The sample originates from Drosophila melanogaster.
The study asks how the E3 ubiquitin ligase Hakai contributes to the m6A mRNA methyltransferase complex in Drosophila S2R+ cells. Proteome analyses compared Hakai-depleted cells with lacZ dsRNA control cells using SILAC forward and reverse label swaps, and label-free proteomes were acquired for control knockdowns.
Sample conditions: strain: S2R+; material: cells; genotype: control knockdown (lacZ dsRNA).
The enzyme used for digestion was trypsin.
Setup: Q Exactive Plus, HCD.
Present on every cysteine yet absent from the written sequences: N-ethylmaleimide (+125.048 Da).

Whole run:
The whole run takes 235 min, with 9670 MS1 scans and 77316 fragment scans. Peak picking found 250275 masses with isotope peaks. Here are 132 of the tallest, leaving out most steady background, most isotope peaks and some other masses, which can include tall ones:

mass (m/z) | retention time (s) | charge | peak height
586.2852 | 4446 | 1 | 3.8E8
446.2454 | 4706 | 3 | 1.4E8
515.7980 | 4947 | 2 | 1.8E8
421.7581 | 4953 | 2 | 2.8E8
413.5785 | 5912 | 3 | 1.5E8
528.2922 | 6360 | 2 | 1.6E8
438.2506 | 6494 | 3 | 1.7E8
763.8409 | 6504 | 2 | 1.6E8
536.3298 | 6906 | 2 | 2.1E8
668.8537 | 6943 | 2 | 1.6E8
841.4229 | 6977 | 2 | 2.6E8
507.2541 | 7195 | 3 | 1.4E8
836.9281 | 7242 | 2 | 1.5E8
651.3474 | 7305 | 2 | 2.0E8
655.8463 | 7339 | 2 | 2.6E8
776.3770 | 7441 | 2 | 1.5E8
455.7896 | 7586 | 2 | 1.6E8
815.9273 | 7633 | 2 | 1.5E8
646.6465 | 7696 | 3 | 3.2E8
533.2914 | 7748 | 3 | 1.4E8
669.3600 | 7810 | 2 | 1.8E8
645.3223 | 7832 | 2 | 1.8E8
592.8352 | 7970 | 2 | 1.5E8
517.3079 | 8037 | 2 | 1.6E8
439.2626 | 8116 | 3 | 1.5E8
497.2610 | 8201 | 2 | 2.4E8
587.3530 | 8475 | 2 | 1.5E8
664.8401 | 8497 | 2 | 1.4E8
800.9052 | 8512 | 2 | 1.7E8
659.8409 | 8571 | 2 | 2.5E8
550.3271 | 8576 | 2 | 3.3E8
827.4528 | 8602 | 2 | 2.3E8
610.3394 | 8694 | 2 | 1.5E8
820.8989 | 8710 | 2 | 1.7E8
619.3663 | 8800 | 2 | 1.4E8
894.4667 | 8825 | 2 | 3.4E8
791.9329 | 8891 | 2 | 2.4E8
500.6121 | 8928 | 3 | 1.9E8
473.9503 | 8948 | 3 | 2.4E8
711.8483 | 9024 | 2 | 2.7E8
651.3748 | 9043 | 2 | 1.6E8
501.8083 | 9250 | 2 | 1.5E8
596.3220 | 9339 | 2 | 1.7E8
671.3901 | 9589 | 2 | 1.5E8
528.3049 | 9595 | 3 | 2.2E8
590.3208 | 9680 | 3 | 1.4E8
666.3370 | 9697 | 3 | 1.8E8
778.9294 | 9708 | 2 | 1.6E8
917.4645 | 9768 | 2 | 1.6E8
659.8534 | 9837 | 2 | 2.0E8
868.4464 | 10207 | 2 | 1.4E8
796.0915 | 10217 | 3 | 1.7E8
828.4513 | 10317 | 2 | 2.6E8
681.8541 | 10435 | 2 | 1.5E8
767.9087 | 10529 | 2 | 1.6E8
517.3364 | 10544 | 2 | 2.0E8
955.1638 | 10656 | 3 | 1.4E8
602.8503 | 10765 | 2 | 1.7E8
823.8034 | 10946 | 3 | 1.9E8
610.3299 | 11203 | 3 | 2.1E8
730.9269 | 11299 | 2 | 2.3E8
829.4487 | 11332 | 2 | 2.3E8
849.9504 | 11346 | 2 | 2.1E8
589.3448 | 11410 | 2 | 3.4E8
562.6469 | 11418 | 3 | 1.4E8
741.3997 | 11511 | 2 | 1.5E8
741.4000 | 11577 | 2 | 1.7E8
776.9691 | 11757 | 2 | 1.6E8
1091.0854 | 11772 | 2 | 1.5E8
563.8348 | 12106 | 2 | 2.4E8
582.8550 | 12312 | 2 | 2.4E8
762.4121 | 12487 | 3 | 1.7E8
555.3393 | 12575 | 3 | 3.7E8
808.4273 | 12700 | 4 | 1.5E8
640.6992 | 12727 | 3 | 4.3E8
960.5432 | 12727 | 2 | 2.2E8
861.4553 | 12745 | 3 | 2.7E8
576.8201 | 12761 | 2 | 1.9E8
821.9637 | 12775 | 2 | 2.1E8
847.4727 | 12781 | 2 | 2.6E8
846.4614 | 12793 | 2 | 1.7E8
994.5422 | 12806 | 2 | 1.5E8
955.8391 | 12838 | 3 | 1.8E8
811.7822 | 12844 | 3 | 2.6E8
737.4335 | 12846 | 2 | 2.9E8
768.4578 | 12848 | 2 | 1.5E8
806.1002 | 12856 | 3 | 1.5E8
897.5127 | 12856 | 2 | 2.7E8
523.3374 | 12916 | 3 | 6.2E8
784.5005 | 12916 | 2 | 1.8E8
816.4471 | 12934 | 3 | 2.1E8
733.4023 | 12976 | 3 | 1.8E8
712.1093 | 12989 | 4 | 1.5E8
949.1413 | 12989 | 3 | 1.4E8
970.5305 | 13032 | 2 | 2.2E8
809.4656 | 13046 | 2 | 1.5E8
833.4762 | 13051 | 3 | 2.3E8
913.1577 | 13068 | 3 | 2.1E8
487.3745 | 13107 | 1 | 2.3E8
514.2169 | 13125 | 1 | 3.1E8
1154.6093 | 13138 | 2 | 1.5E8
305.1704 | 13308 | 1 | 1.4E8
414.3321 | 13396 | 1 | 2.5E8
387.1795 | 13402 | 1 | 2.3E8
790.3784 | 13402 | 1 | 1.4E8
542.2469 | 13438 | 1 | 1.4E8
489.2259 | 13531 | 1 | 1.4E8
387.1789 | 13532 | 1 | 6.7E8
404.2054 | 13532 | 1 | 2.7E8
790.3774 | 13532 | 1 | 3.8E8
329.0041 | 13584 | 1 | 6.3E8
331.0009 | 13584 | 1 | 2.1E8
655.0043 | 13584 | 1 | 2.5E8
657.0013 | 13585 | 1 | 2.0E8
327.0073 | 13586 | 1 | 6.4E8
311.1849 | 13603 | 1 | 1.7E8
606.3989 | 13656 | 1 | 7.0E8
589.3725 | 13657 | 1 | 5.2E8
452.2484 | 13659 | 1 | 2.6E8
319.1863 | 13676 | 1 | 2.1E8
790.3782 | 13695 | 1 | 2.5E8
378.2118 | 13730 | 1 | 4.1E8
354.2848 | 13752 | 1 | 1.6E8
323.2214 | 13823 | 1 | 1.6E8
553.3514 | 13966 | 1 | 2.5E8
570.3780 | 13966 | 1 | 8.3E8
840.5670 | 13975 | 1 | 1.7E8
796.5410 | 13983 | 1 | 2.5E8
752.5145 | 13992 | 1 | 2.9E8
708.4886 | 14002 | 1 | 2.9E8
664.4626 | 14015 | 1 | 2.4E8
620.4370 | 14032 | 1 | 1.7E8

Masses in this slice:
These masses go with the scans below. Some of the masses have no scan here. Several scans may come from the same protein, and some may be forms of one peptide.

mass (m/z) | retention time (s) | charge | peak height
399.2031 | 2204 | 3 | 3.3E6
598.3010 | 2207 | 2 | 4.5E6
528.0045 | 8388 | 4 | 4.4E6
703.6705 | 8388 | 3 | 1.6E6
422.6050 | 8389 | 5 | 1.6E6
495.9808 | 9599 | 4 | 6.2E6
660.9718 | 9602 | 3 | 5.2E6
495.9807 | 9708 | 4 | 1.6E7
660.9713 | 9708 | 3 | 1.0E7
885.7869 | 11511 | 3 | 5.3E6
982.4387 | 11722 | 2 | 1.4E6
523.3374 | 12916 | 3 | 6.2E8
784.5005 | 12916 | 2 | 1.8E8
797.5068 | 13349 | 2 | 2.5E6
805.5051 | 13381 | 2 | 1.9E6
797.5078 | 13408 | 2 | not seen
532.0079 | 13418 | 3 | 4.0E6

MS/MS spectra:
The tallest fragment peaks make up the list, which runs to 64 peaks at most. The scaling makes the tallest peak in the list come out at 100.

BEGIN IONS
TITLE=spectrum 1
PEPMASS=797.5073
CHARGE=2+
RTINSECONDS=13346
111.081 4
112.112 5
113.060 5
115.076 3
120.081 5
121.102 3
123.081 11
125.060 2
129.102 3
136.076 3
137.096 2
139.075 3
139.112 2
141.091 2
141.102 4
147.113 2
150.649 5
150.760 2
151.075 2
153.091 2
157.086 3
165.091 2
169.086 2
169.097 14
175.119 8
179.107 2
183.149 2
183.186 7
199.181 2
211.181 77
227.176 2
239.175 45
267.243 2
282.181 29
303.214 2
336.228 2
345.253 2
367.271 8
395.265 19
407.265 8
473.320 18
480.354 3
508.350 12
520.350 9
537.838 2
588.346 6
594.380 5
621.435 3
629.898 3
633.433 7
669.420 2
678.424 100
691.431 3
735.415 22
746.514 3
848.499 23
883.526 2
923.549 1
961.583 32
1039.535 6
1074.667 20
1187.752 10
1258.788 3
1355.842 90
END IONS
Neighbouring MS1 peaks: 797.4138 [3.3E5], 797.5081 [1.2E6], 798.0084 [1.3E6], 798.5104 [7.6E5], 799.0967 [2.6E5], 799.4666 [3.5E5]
Likeliest peptide: [Delta:H(2)C(2)]-IVPALILLFDGLKR, likely, 80%; alternatively something else, long shot, 20%
Protein: GH01576p (msk, Q86NK4), if the peptide is right
Annotated peaks: 678.42 = y12(2+); 1355.84 = y12; 211.18 = a2; 239.18 = b2; 961.58 = y8; 282.18 = int. PAL; 848.50 = y7; 735.42 = y6; 1074.67 = y9; 395.27 = int. PALI; 473.32 = y4; 169.10 = int. PA; 508.35 = int. PALIL; 1187.75 = y10; 520.35 = b5; 407.27 = b4; 175.12 = y1; 633.43 = b6; 588.35 = y5; 112.11 = a1; 120.08 = Imm-F; 594.38 = y10(2+); 141.10 = int. PA-28; 1258.79 = y11; 621.44 = int. PALILL; 746.51 = b7; 629.90 = y11(2+); 227.18 = int. LI; 537.84 = y9(2+); 303.21 = y2; 669.42 = y12-18(2+); 336.23 = b3; 199.18 = int. LI-28

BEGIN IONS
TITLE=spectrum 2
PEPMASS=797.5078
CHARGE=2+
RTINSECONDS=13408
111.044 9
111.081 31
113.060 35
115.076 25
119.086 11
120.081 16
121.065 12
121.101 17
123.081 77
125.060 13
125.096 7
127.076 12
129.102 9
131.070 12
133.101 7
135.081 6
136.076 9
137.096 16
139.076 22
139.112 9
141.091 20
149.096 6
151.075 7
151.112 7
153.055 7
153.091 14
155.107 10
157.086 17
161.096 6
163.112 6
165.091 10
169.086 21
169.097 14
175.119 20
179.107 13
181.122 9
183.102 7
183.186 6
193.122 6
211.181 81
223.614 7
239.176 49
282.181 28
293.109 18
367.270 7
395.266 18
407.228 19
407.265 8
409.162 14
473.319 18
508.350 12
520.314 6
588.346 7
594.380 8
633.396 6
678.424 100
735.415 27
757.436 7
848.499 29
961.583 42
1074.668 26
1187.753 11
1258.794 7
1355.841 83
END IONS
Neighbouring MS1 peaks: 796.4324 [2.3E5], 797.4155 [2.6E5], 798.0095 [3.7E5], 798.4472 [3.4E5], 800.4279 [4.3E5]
Likeliest peptide: [Delta:H(2)C(2)]-IVPALILLFDGLKR, likely, 75%; alternatively something else, long shot, 25%
Protein: GH01576p (msk, Q86NK4), if the peptide is right
Annotated peaks: 678.42 = y12(2+); 1355.84 = y12; 211.18 = a2; 239.18 = b2; 961.58 = y8; 848.50 = y7; 282.18 = int. PAL; 735.42 = y6; 1074.67 = y9; 175.12 = y1; 473.32 = y4; 395.27 = int. PALI; 120.08 = Imm-F; 169.10 = int. PA; 508.35 = int. PALIL; 1187.75 = y10; 407.27 = b4; 594.38 = y10(2+); 588.35 = y5; 1258.79 = y11

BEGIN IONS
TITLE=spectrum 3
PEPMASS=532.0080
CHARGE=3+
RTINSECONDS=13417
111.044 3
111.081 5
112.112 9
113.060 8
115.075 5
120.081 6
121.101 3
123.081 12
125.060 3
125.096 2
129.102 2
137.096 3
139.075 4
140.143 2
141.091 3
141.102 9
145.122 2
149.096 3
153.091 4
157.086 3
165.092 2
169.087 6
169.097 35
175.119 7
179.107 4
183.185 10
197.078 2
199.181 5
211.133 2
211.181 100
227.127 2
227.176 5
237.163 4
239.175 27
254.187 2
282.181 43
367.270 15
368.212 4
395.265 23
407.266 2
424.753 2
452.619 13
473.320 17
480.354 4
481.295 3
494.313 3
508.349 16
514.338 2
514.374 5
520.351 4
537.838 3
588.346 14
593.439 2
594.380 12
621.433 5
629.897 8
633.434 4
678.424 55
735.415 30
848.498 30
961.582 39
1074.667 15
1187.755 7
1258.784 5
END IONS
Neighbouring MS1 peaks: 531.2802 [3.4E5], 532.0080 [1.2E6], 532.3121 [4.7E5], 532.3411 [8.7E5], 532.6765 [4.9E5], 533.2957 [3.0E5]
Likeliest peptide: [Delta:H(2)C(2)]-IVPALILLFDGLKR, likely, 70%; alternatively something else, long shot, 30%
Protein: GH01576p (msk, Q86NK4), if the peptide is right
Annotated peaks: 211.18 = a2; 678.42 = y12(2+); 282.18 = int. PAL; 961.58 = y8; 169.10 = int. PA; 848.50 = y7; 735.42 = y6; 239.18 = b2; 395.27 = int. PALI; 473.32 = y4; 508.35 = int. PALIL; 1074.67 = y9; 588.35 = y5; 452.62 = y12(3+); 594.38 = y10(2+); 112.11 = a1; 141.10 = int. PA-28; 629.90 = y11(2+); 175.12 = y1; 1187.76 = y10; 120.08 = Imm-F; 621.43 = int. PALILL; 199.18 = int. LI-28; 1258.78 = y11; 227.18 = int. LI; 237.16 = y4(2+); 368.21 = y6(2+); 520.35 = b5; 633.43 = b6; 537.84 = y9(2+); 481.30 = y8(2+); 407.27 = b4; 424.75 = y7(2+)

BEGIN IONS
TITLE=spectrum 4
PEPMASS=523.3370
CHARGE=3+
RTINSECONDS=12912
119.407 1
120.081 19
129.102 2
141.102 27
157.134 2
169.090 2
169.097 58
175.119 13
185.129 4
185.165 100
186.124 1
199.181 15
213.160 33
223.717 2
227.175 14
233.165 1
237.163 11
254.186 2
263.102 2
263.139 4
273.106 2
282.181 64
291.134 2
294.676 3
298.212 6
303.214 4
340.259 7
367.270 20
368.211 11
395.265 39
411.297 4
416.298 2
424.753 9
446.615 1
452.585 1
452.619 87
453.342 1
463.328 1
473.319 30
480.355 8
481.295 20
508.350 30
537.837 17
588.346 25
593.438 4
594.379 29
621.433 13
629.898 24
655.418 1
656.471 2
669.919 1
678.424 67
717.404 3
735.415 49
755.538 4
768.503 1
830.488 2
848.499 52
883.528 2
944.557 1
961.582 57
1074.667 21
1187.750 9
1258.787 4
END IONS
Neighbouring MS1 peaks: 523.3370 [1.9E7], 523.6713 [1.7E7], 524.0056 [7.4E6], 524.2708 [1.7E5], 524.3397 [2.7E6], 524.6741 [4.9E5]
Likeliest peptide: IVPALILLFDGLKR, near certain, 99%
Protein: GH01576p (msk, Q86NK4)
Annotated peaks: 185.17 = a2; 452.62 = y12(3+); 678.42 = y12(2+); 282.18 = int. PAL; 169.10 = int. PA; 961.58 = y8; 848.50 = y7; 735.42 = y6; 395.27 = int. PALI; 213.16 = b2; 508.35 = int. PALIL; 473.32 = y4; 594.38 = y10(2+); 141.10 = int. PA-28; 588.35 = y5; 629.90 = y11(2+); 1074.67 = y9; 481.30 = y8(2+); 120.08 = Imm-F; 537.84 = y9(2+); 199.18 = int. LI-28; 227.18 = int. LI; 621.43 = int. PALILL; 175.12 = y1; 237.16 = y4(2+); 368.21 = y6(2+); 1187.75 = y10; 424.75 = y7(2+); 340.26 = int. LIL; 298.21 = int. ALI; 1258.79 = y11; 303.21 = y2; 411.30 = int. ALIL; 185.13 = int. AL; 294.68 = y5(2+); 717.40 = y6-18; 157.13 = int. AL-28; 263.10 = int. FD; 830.49 = y7-18; 416.30 = y3; 453.34 = int. LILL; 944.56 = y8-17

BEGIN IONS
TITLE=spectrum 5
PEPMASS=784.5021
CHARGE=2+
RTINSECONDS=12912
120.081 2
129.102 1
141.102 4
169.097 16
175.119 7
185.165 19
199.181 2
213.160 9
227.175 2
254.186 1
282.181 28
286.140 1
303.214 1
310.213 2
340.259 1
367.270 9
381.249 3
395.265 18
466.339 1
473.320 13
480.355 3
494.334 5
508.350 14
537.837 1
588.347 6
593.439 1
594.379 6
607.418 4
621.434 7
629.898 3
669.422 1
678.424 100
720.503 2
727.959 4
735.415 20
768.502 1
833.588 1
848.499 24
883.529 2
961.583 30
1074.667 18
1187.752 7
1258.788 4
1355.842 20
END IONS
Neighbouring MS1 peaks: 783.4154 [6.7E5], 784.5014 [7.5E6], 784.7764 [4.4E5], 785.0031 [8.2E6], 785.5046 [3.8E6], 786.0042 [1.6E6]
Same neutral mass as scan 4, in a different charge state and at about the same time. The peaks in common include scan 4's y8, y9, y9(2+), y10, y10(2+), y11, y11(2+) and y12(2+).
Likeliest peptide: IVPALILLFDGLKR, near certain, 99%
Protein: GH01576p (msk, Q86NK4)
Annotated peaks: 678.42 = y12(2+); 961.58 = y8; 282.18 = int. PAL; 848.50 = y7; 1355.84 = y12; 735.42 = y6; 185.17 = a2; 395.27 = int. PALI; 1074.67 = y9; 169.10 = int. PA; 508.35 = int. PALIL; 473.32 = y4; 213.16 = b2; 621.43 = int. PALILL; 1187.75 = y10; 175.12 = y1; 588.35 = y5; 594.38 = y10(2+); 494.33 = b5; 607.42 = b6; 1258.79 = y11; 141.10 = int. PA-28; 727.96 = y13(2+); 629.90 = y11(2+); 381.25 = b4; 720.50 = b7; 120.08 = Imm-F; 199.18 = int. LI-28; 227.18 = int. LI; 310.21 = b3; 537.84 = y9(2+); 303.21 = y2; 669.42 = y12-18(2+); 466.34 = a5; 286.14 = int. DGL; 833.59 = b8; 340.26 = int. LIL

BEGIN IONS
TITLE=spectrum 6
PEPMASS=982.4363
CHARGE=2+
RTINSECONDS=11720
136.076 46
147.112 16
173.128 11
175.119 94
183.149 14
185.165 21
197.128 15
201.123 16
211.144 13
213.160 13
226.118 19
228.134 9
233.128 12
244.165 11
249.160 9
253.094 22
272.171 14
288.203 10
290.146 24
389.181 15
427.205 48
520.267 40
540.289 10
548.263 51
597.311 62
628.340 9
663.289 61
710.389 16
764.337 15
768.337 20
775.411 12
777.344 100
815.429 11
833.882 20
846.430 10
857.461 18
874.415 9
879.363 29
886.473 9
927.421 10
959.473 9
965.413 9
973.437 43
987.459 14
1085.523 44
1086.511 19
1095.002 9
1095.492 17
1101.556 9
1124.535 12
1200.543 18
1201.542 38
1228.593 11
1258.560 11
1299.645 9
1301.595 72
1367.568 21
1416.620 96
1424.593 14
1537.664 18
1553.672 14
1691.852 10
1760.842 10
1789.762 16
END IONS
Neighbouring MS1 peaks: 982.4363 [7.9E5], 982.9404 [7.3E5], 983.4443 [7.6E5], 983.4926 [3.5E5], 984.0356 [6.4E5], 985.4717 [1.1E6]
Likeliest peptide: [Gln->pyro-Glu]-QWLHDTDCFLGIHDR, very likely, 90%
Protein: GH01576p (msk, Q86NK4)
Annotated peaks: 777.34 = y12(2+); 1416.62 = y11; 175.12 = y1; 1301.60 = y10; 597.31 = y5; 663.29 = b5; 548.26 = b4; 427.21 = y3; 1085.52 = y8; 973.44 = p-18(2+); 520.27 = a4; 879.36 = b7; 290.15 = y2; 253.09 = int. HD; 1367.57 = b10; 833.88 = y13(2+); 768.34 = y12-18(2+); 1200.54 = y9; 1537.66 = b12; 857.46 = y7; 1789.76 = b14; 710.39 = y6; 764.34 = b6; 1553.67 = y12; 1424.59 = b11; 540.29 = y4

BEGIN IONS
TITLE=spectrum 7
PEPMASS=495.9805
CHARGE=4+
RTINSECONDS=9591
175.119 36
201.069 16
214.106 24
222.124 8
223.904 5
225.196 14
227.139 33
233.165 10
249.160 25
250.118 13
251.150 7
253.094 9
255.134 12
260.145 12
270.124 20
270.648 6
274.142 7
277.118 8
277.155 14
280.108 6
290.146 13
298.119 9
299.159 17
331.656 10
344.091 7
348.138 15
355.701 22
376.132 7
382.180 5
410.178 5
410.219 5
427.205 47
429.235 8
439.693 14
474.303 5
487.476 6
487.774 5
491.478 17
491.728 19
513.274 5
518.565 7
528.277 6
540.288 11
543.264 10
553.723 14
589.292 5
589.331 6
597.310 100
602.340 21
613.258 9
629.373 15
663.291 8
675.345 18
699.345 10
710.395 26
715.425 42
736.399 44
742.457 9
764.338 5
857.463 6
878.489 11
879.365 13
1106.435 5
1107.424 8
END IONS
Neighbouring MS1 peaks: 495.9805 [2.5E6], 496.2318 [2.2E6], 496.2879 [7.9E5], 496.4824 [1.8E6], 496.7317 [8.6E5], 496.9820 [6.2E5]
Relative to scan 6, the neutral mass is about 17.03 Da heavier. The peaks in common include that scan's y1, y2, y3, y4, y5, y6 and y7.
Likeliest peptide: QWLHDTDCFLGIHDR, near certain, 99%
Protein: GH01576p (msk, Q86NK4)
Annotated peaks: 597.31 = y5; 427.21 = y3; 175.12 = y1; 710.40 = y6; 214.11 = y3(2+); 355.70 = y6(2+); 491.73 = p-17(4+); 299.16 = y5(2+); 491.48 = p-18(4+); 348.14 = int. CF-28; 553.72 = b8-18(2+); 439.69 = b7-18(2+); 290.15 = y2; 879.37 = b7-17; 540.29 = y4; 331.66 = b5-18(2+); 543.26 = y8(2+); 253.09 = int. HD; 298.12 = b2-17; 663.29 = b5-17; 1107.42 = b8-17; 429.24 = y7(2+); 274.14 = b4-18(2+); 376.13 = int. CF; 344.09 = int. DC; 518.57 = y12(3+); 251.15 = int. LH; 857.46 = y7; 270.65 = y4(2+); 410.22 = b3-18; 1106.44 = b8-18; 382.18 = b6-18(2+); 764.34 = b6-17; 410.18 = y3-17

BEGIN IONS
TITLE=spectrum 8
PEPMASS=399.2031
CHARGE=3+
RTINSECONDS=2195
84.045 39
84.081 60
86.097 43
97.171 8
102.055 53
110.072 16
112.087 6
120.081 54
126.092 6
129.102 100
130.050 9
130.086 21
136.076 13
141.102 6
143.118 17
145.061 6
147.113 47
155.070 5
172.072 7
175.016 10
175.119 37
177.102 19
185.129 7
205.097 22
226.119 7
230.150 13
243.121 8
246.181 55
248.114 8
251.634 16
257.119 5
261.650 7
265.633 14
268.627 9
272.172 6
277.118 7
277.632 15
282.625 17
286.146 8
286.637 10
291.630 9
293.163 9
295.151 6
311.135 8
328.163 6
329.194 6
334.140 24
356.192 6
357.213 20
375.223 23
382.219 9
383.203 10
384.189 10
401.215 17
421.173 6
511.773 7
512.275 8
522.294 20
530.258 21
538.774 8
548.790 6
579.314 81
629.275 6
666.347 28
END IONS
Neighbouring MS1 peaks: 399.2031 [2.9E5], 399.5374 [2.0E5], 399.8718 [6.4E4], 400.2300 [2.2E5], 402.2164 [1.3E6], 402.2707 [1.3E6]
Likeliest peptide: TKGNESGFEVK, near certain, 99%
Protein: GH01576p (msk, Q86NK4)
Annotated peaks: 129.10 = y1-18; 579.31 = y5; 84.08 = Imm-K-17; 246.18 = y2; 120.08 = Imm-F; 102.06 = Imm-E; 147.11 = y1; 84.05 = Imm-E-18; 666.35 = y6; 334.14 = int. GFE; 375.22 = y3; 130.09 = y1-17; 530.26 = b5; 522.29 = y4; 357.21 = y3-18; 401.22 = b4; 265.63 = b5(2+); 230.15 = b2; 384.19 = b4-17; 383.20 = b4-18; 538.77 = y10-18(2+); 261.65 = y4(2+); 421.17 = int. ESGF; 257.12 = b5-17(2+)

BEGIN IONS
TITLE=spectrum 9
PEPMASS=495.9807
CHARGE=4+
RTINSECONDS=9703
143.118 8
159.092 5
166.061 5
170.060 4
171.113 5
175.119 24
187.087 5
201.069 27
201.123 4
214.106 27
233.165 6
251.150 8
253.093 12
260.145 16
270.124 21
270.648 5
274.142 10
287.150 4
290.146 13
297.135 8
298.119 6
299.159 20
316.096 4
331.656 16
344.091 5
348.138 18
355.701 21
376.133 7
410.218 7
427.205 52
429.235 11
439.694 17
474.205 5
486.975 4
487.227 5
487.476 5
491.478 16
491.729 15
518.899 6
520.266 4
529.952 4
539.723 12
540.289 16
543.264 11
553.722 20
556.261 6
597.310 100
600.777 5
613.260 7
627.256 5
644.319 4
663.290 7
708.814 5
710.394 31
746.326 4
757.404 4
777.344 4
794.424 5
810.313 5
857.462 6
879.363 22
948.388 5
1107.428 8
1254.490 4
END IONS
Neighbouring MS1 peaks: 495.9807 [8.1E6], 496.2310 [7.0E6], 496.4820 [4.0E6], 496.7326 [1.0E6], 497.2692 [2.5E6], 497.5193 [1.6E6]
The same precursor as scan 7, but 2 min later. Recurring here: scan 7's y4(2+), y5, y5(2+), y6, y6(2+), y7, y7(2+) and y8(2+).
Likeliest peptide: QWLHDTDCFLGIHDR, near certain, 99%
Protein: GH01576p (msk, Q86NK4)
Annotated peaks: 597.31 = y5; 427.21 = y3; 710.39 = y6; 214.11 = y3(2+); 175.12 = y1; 879.36 = b7-17; 355.70 = y6(2+); 553.72 = b8-18(2+); 299.16 = y5(2+); 348.14 = int. CF-28; 439.69 = b7-18(2+); 491.48 = p-18(4+); 540.29 = y4; 331.66 = b5-18(2+); 491.73 = p-17(4+); 290.15 = y2; 253.09 = int. HD; 429.24 = y7(2+); 543.26 = y8(2+); 274.14 = b4-18(2+); 143.12 = int. LG-28; 251.15 = int. LH; 297.14 = b2-18; 1107.43 = b8-17; 663.29 = b5-17; 410.22 = b3-18; 376.13 = int. CF; 857.46 = y7; 298.12 = b2-17; 556.26 = y13(3+); 344.09 = int. DC; 159.09 = Imm-W; 600.78 = y9(2+); 627.26 = b9-18(2+); 270.65 = y4(2+); 708.81 = y11(2+); 171.11 = int. LG; 1254.49 = b9-17; 316.10 = int. DC-28; 777.34 = y12(2+); 287.15 = a2

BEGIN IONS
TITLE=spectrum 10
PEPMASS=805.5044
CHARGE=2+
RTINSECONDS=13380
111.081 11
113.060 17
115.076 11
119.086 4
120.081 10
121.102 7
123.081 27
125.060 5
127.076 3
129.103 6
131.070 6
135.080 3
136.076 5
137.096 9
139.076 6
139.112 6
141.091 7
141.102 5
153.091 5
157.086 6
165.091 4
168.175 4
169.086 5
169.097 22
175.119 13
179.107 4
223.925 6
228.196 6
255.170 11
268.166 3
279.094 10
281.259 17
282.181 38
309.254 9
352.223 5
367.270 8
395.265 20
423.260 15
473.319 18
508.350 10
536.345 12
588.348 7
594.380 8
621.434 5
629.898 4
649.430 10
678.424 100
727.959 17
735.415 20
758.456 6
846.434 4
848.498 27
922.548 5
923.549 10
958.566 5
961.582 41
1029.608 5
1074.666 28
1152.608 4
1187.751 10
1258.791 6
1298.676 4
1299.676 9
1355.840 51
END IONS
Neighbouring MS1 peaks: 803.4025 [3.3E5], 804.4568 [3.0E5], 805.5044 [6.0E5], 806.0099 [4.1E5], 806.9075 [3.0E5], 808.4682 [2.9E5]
Against scan 5, this peptide measures about 42.00 Da heavier. Recurring here: scan 5's y9, y10, y10(2+), y11, y11(2+), y12, y12(2+) and y13(2+). Moved by the same mass: that scan's b2 to 255.17, b3 to 352.22, b4 to 423.26, b5 to 536.35, b6 to 649.43.
Likeliest peptide: [Acetyl]-IVPALILLFDGLKR, very likely, 85%; alternatively something else, long shot, 15%
Protein: GH01576p (msk, Q86NK4)
Annotated peaks: 678.42 = y12(2+); 1355.84 = y12; 961.58 = y8; 282.18 = int. PAL; 1074.67 = y9; 848.50 = y7; 169.10 = int. PA; 735.42 = y6; 395.27 = a4; 473.32 = y4; 727.96 = y13(2+); 423.26 = b4; 175.12 = y1; 536.35 = b5; 255.17 = b2; 1187.75 = y10; 120.08 = Imm-F; 508.35 = a5; 649.43 = b6; 594.38 = y10(2+); 588.35 = y5; 1258.79 = y11; 352.22 = b3; 621.43 = a6; 141.10 = int. PA-28; 629.90 = y11(2+); 268.17 = int. VPA

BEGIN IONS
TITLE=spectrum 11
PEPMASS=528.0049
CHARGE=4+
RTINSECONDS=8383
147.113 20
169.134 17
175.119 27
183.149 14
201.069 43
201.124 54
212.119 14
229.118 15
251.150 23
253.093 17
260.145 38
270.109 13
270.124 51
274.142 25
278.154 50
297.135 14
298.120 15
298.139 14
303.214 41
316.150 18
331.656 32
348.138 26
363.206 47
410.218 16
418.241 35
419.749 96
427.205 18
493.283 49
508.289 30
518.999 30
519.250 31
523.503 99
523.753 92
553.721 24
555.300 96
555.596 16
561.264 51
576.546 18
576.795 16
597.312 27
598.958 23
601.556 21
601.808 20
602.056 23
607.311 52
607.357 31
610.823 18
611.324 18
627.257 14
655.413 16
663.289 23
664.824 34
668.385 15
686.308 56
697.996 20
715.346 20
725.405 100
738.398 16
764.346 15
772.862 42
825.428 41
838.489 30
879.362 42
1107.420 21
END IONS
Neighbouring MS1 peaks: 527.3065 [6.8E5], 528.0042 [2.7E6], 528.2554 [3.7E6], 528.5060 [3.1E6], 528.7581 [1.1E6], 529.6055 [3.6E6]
Compared with scan 9, this peptide measures about 128.10 Da heavier. Shifted by that mass, divided by the ion's charge: scan 9's y1 to 303.21 (y2 here), y2 to 418.24 (y3 here), y3 to 555.30 (y4 here), y3(2+) to 278.15 (y4(2+) here), y4 to 668.39 (y5 here).
Likeliest peptide: QWLHDTDCFLGIHDRK, near certain, 99%
Protein: GH01576p (msk, Q86NK4)
Annotated peaks: 725.41 = y6; 523.50 = p-18(4+); 419.75 = y7(2+); 555.30 = y4; 523.75 = p-17(4+); 607.31 = y9(2+); 561.26 = y13(3+); 278.15 = y4(2+); 493.28 = y8(2+); 363.21 = y6(2+); 772.86 = y12(2+); 879.36 = b7-17; 303.21 = y2; 418.24 = y3; 664.82 = y10(2+); 331.66 = b5-18(2+); 838.49 = y7; 274.14 = b4-18(2+); 553.72 = b8-18(2+); 251.15 = int. LH; 598.96 = y14(3+); 663.29 = b5-17; 1107.42 = b8-17; 147.11 = y1; 715.35 = y11(2+); 253.09 = int. HD; 410.22 = b3-18; 298.12 = b2-17; 668.39 = y5; 297.14 = b2-18; 627.26 = b9-18(2+)

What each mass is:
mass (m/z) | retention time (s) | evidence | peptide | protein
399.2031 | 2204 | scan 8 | TKGNESGFEVK | msk
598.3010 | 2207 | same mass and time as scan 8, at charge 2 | TKGNESGFEVK | msk
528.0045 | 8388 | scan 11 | QWLHDTDCFLGIHDRK | msk
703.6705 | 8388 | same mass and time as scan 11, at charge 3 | QWLHDTDCFLGIHDRK | msk
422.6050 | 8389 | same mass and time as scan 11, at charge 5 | QWLHDTDCFLGIHDRK | msk
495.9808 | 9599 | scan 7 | QWLHDTDCFLGIHDR | msk
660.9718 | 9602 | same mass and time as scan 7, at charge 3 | QWLHDTDCFLGIHDR | msk
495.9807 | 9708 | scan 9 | QWLHDTDCFLGIHDR | msk
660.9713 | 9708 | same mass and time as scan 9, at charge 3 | QWLHDTDCFLGIHDR | msk
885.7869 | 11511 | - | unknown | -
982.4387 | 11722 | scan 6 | [Gln->pyro-Glu]-QWLHDTDCFLGIHDR | msk
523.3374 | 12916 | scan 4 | IVPALILLFDGLKR | msk
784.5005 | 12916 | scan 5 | IVPALILLFDGLKR | msk
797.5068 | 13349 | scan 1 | [Delta:H(2)C(2)]-IVPALILLFDGLKR (uncertain) | msk, if the peptide is right
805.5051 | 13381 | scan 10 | [Acetyl]-IVPALILLFDGLKR | msk
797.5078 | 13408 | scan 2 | [Delta:H(2)C(2)]-IVPALILLFDGLKR (uncertain) | msk, if the peptide is right
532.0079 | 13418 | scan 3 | [Delta:H(2)C(2)]-IVPALILLFDGLKR (uncertain) | msk, if the peptide is right

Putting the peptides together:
- Scans 4, 5, 6, 7, 8, 9, 10 and 11: 4 peptides of GH01576p (msk, Q86NK4). These scans cover residues 817-832, 859-872 and 921-931 of its 1049 residues. Scans 1, 2 and 3 may belong here too.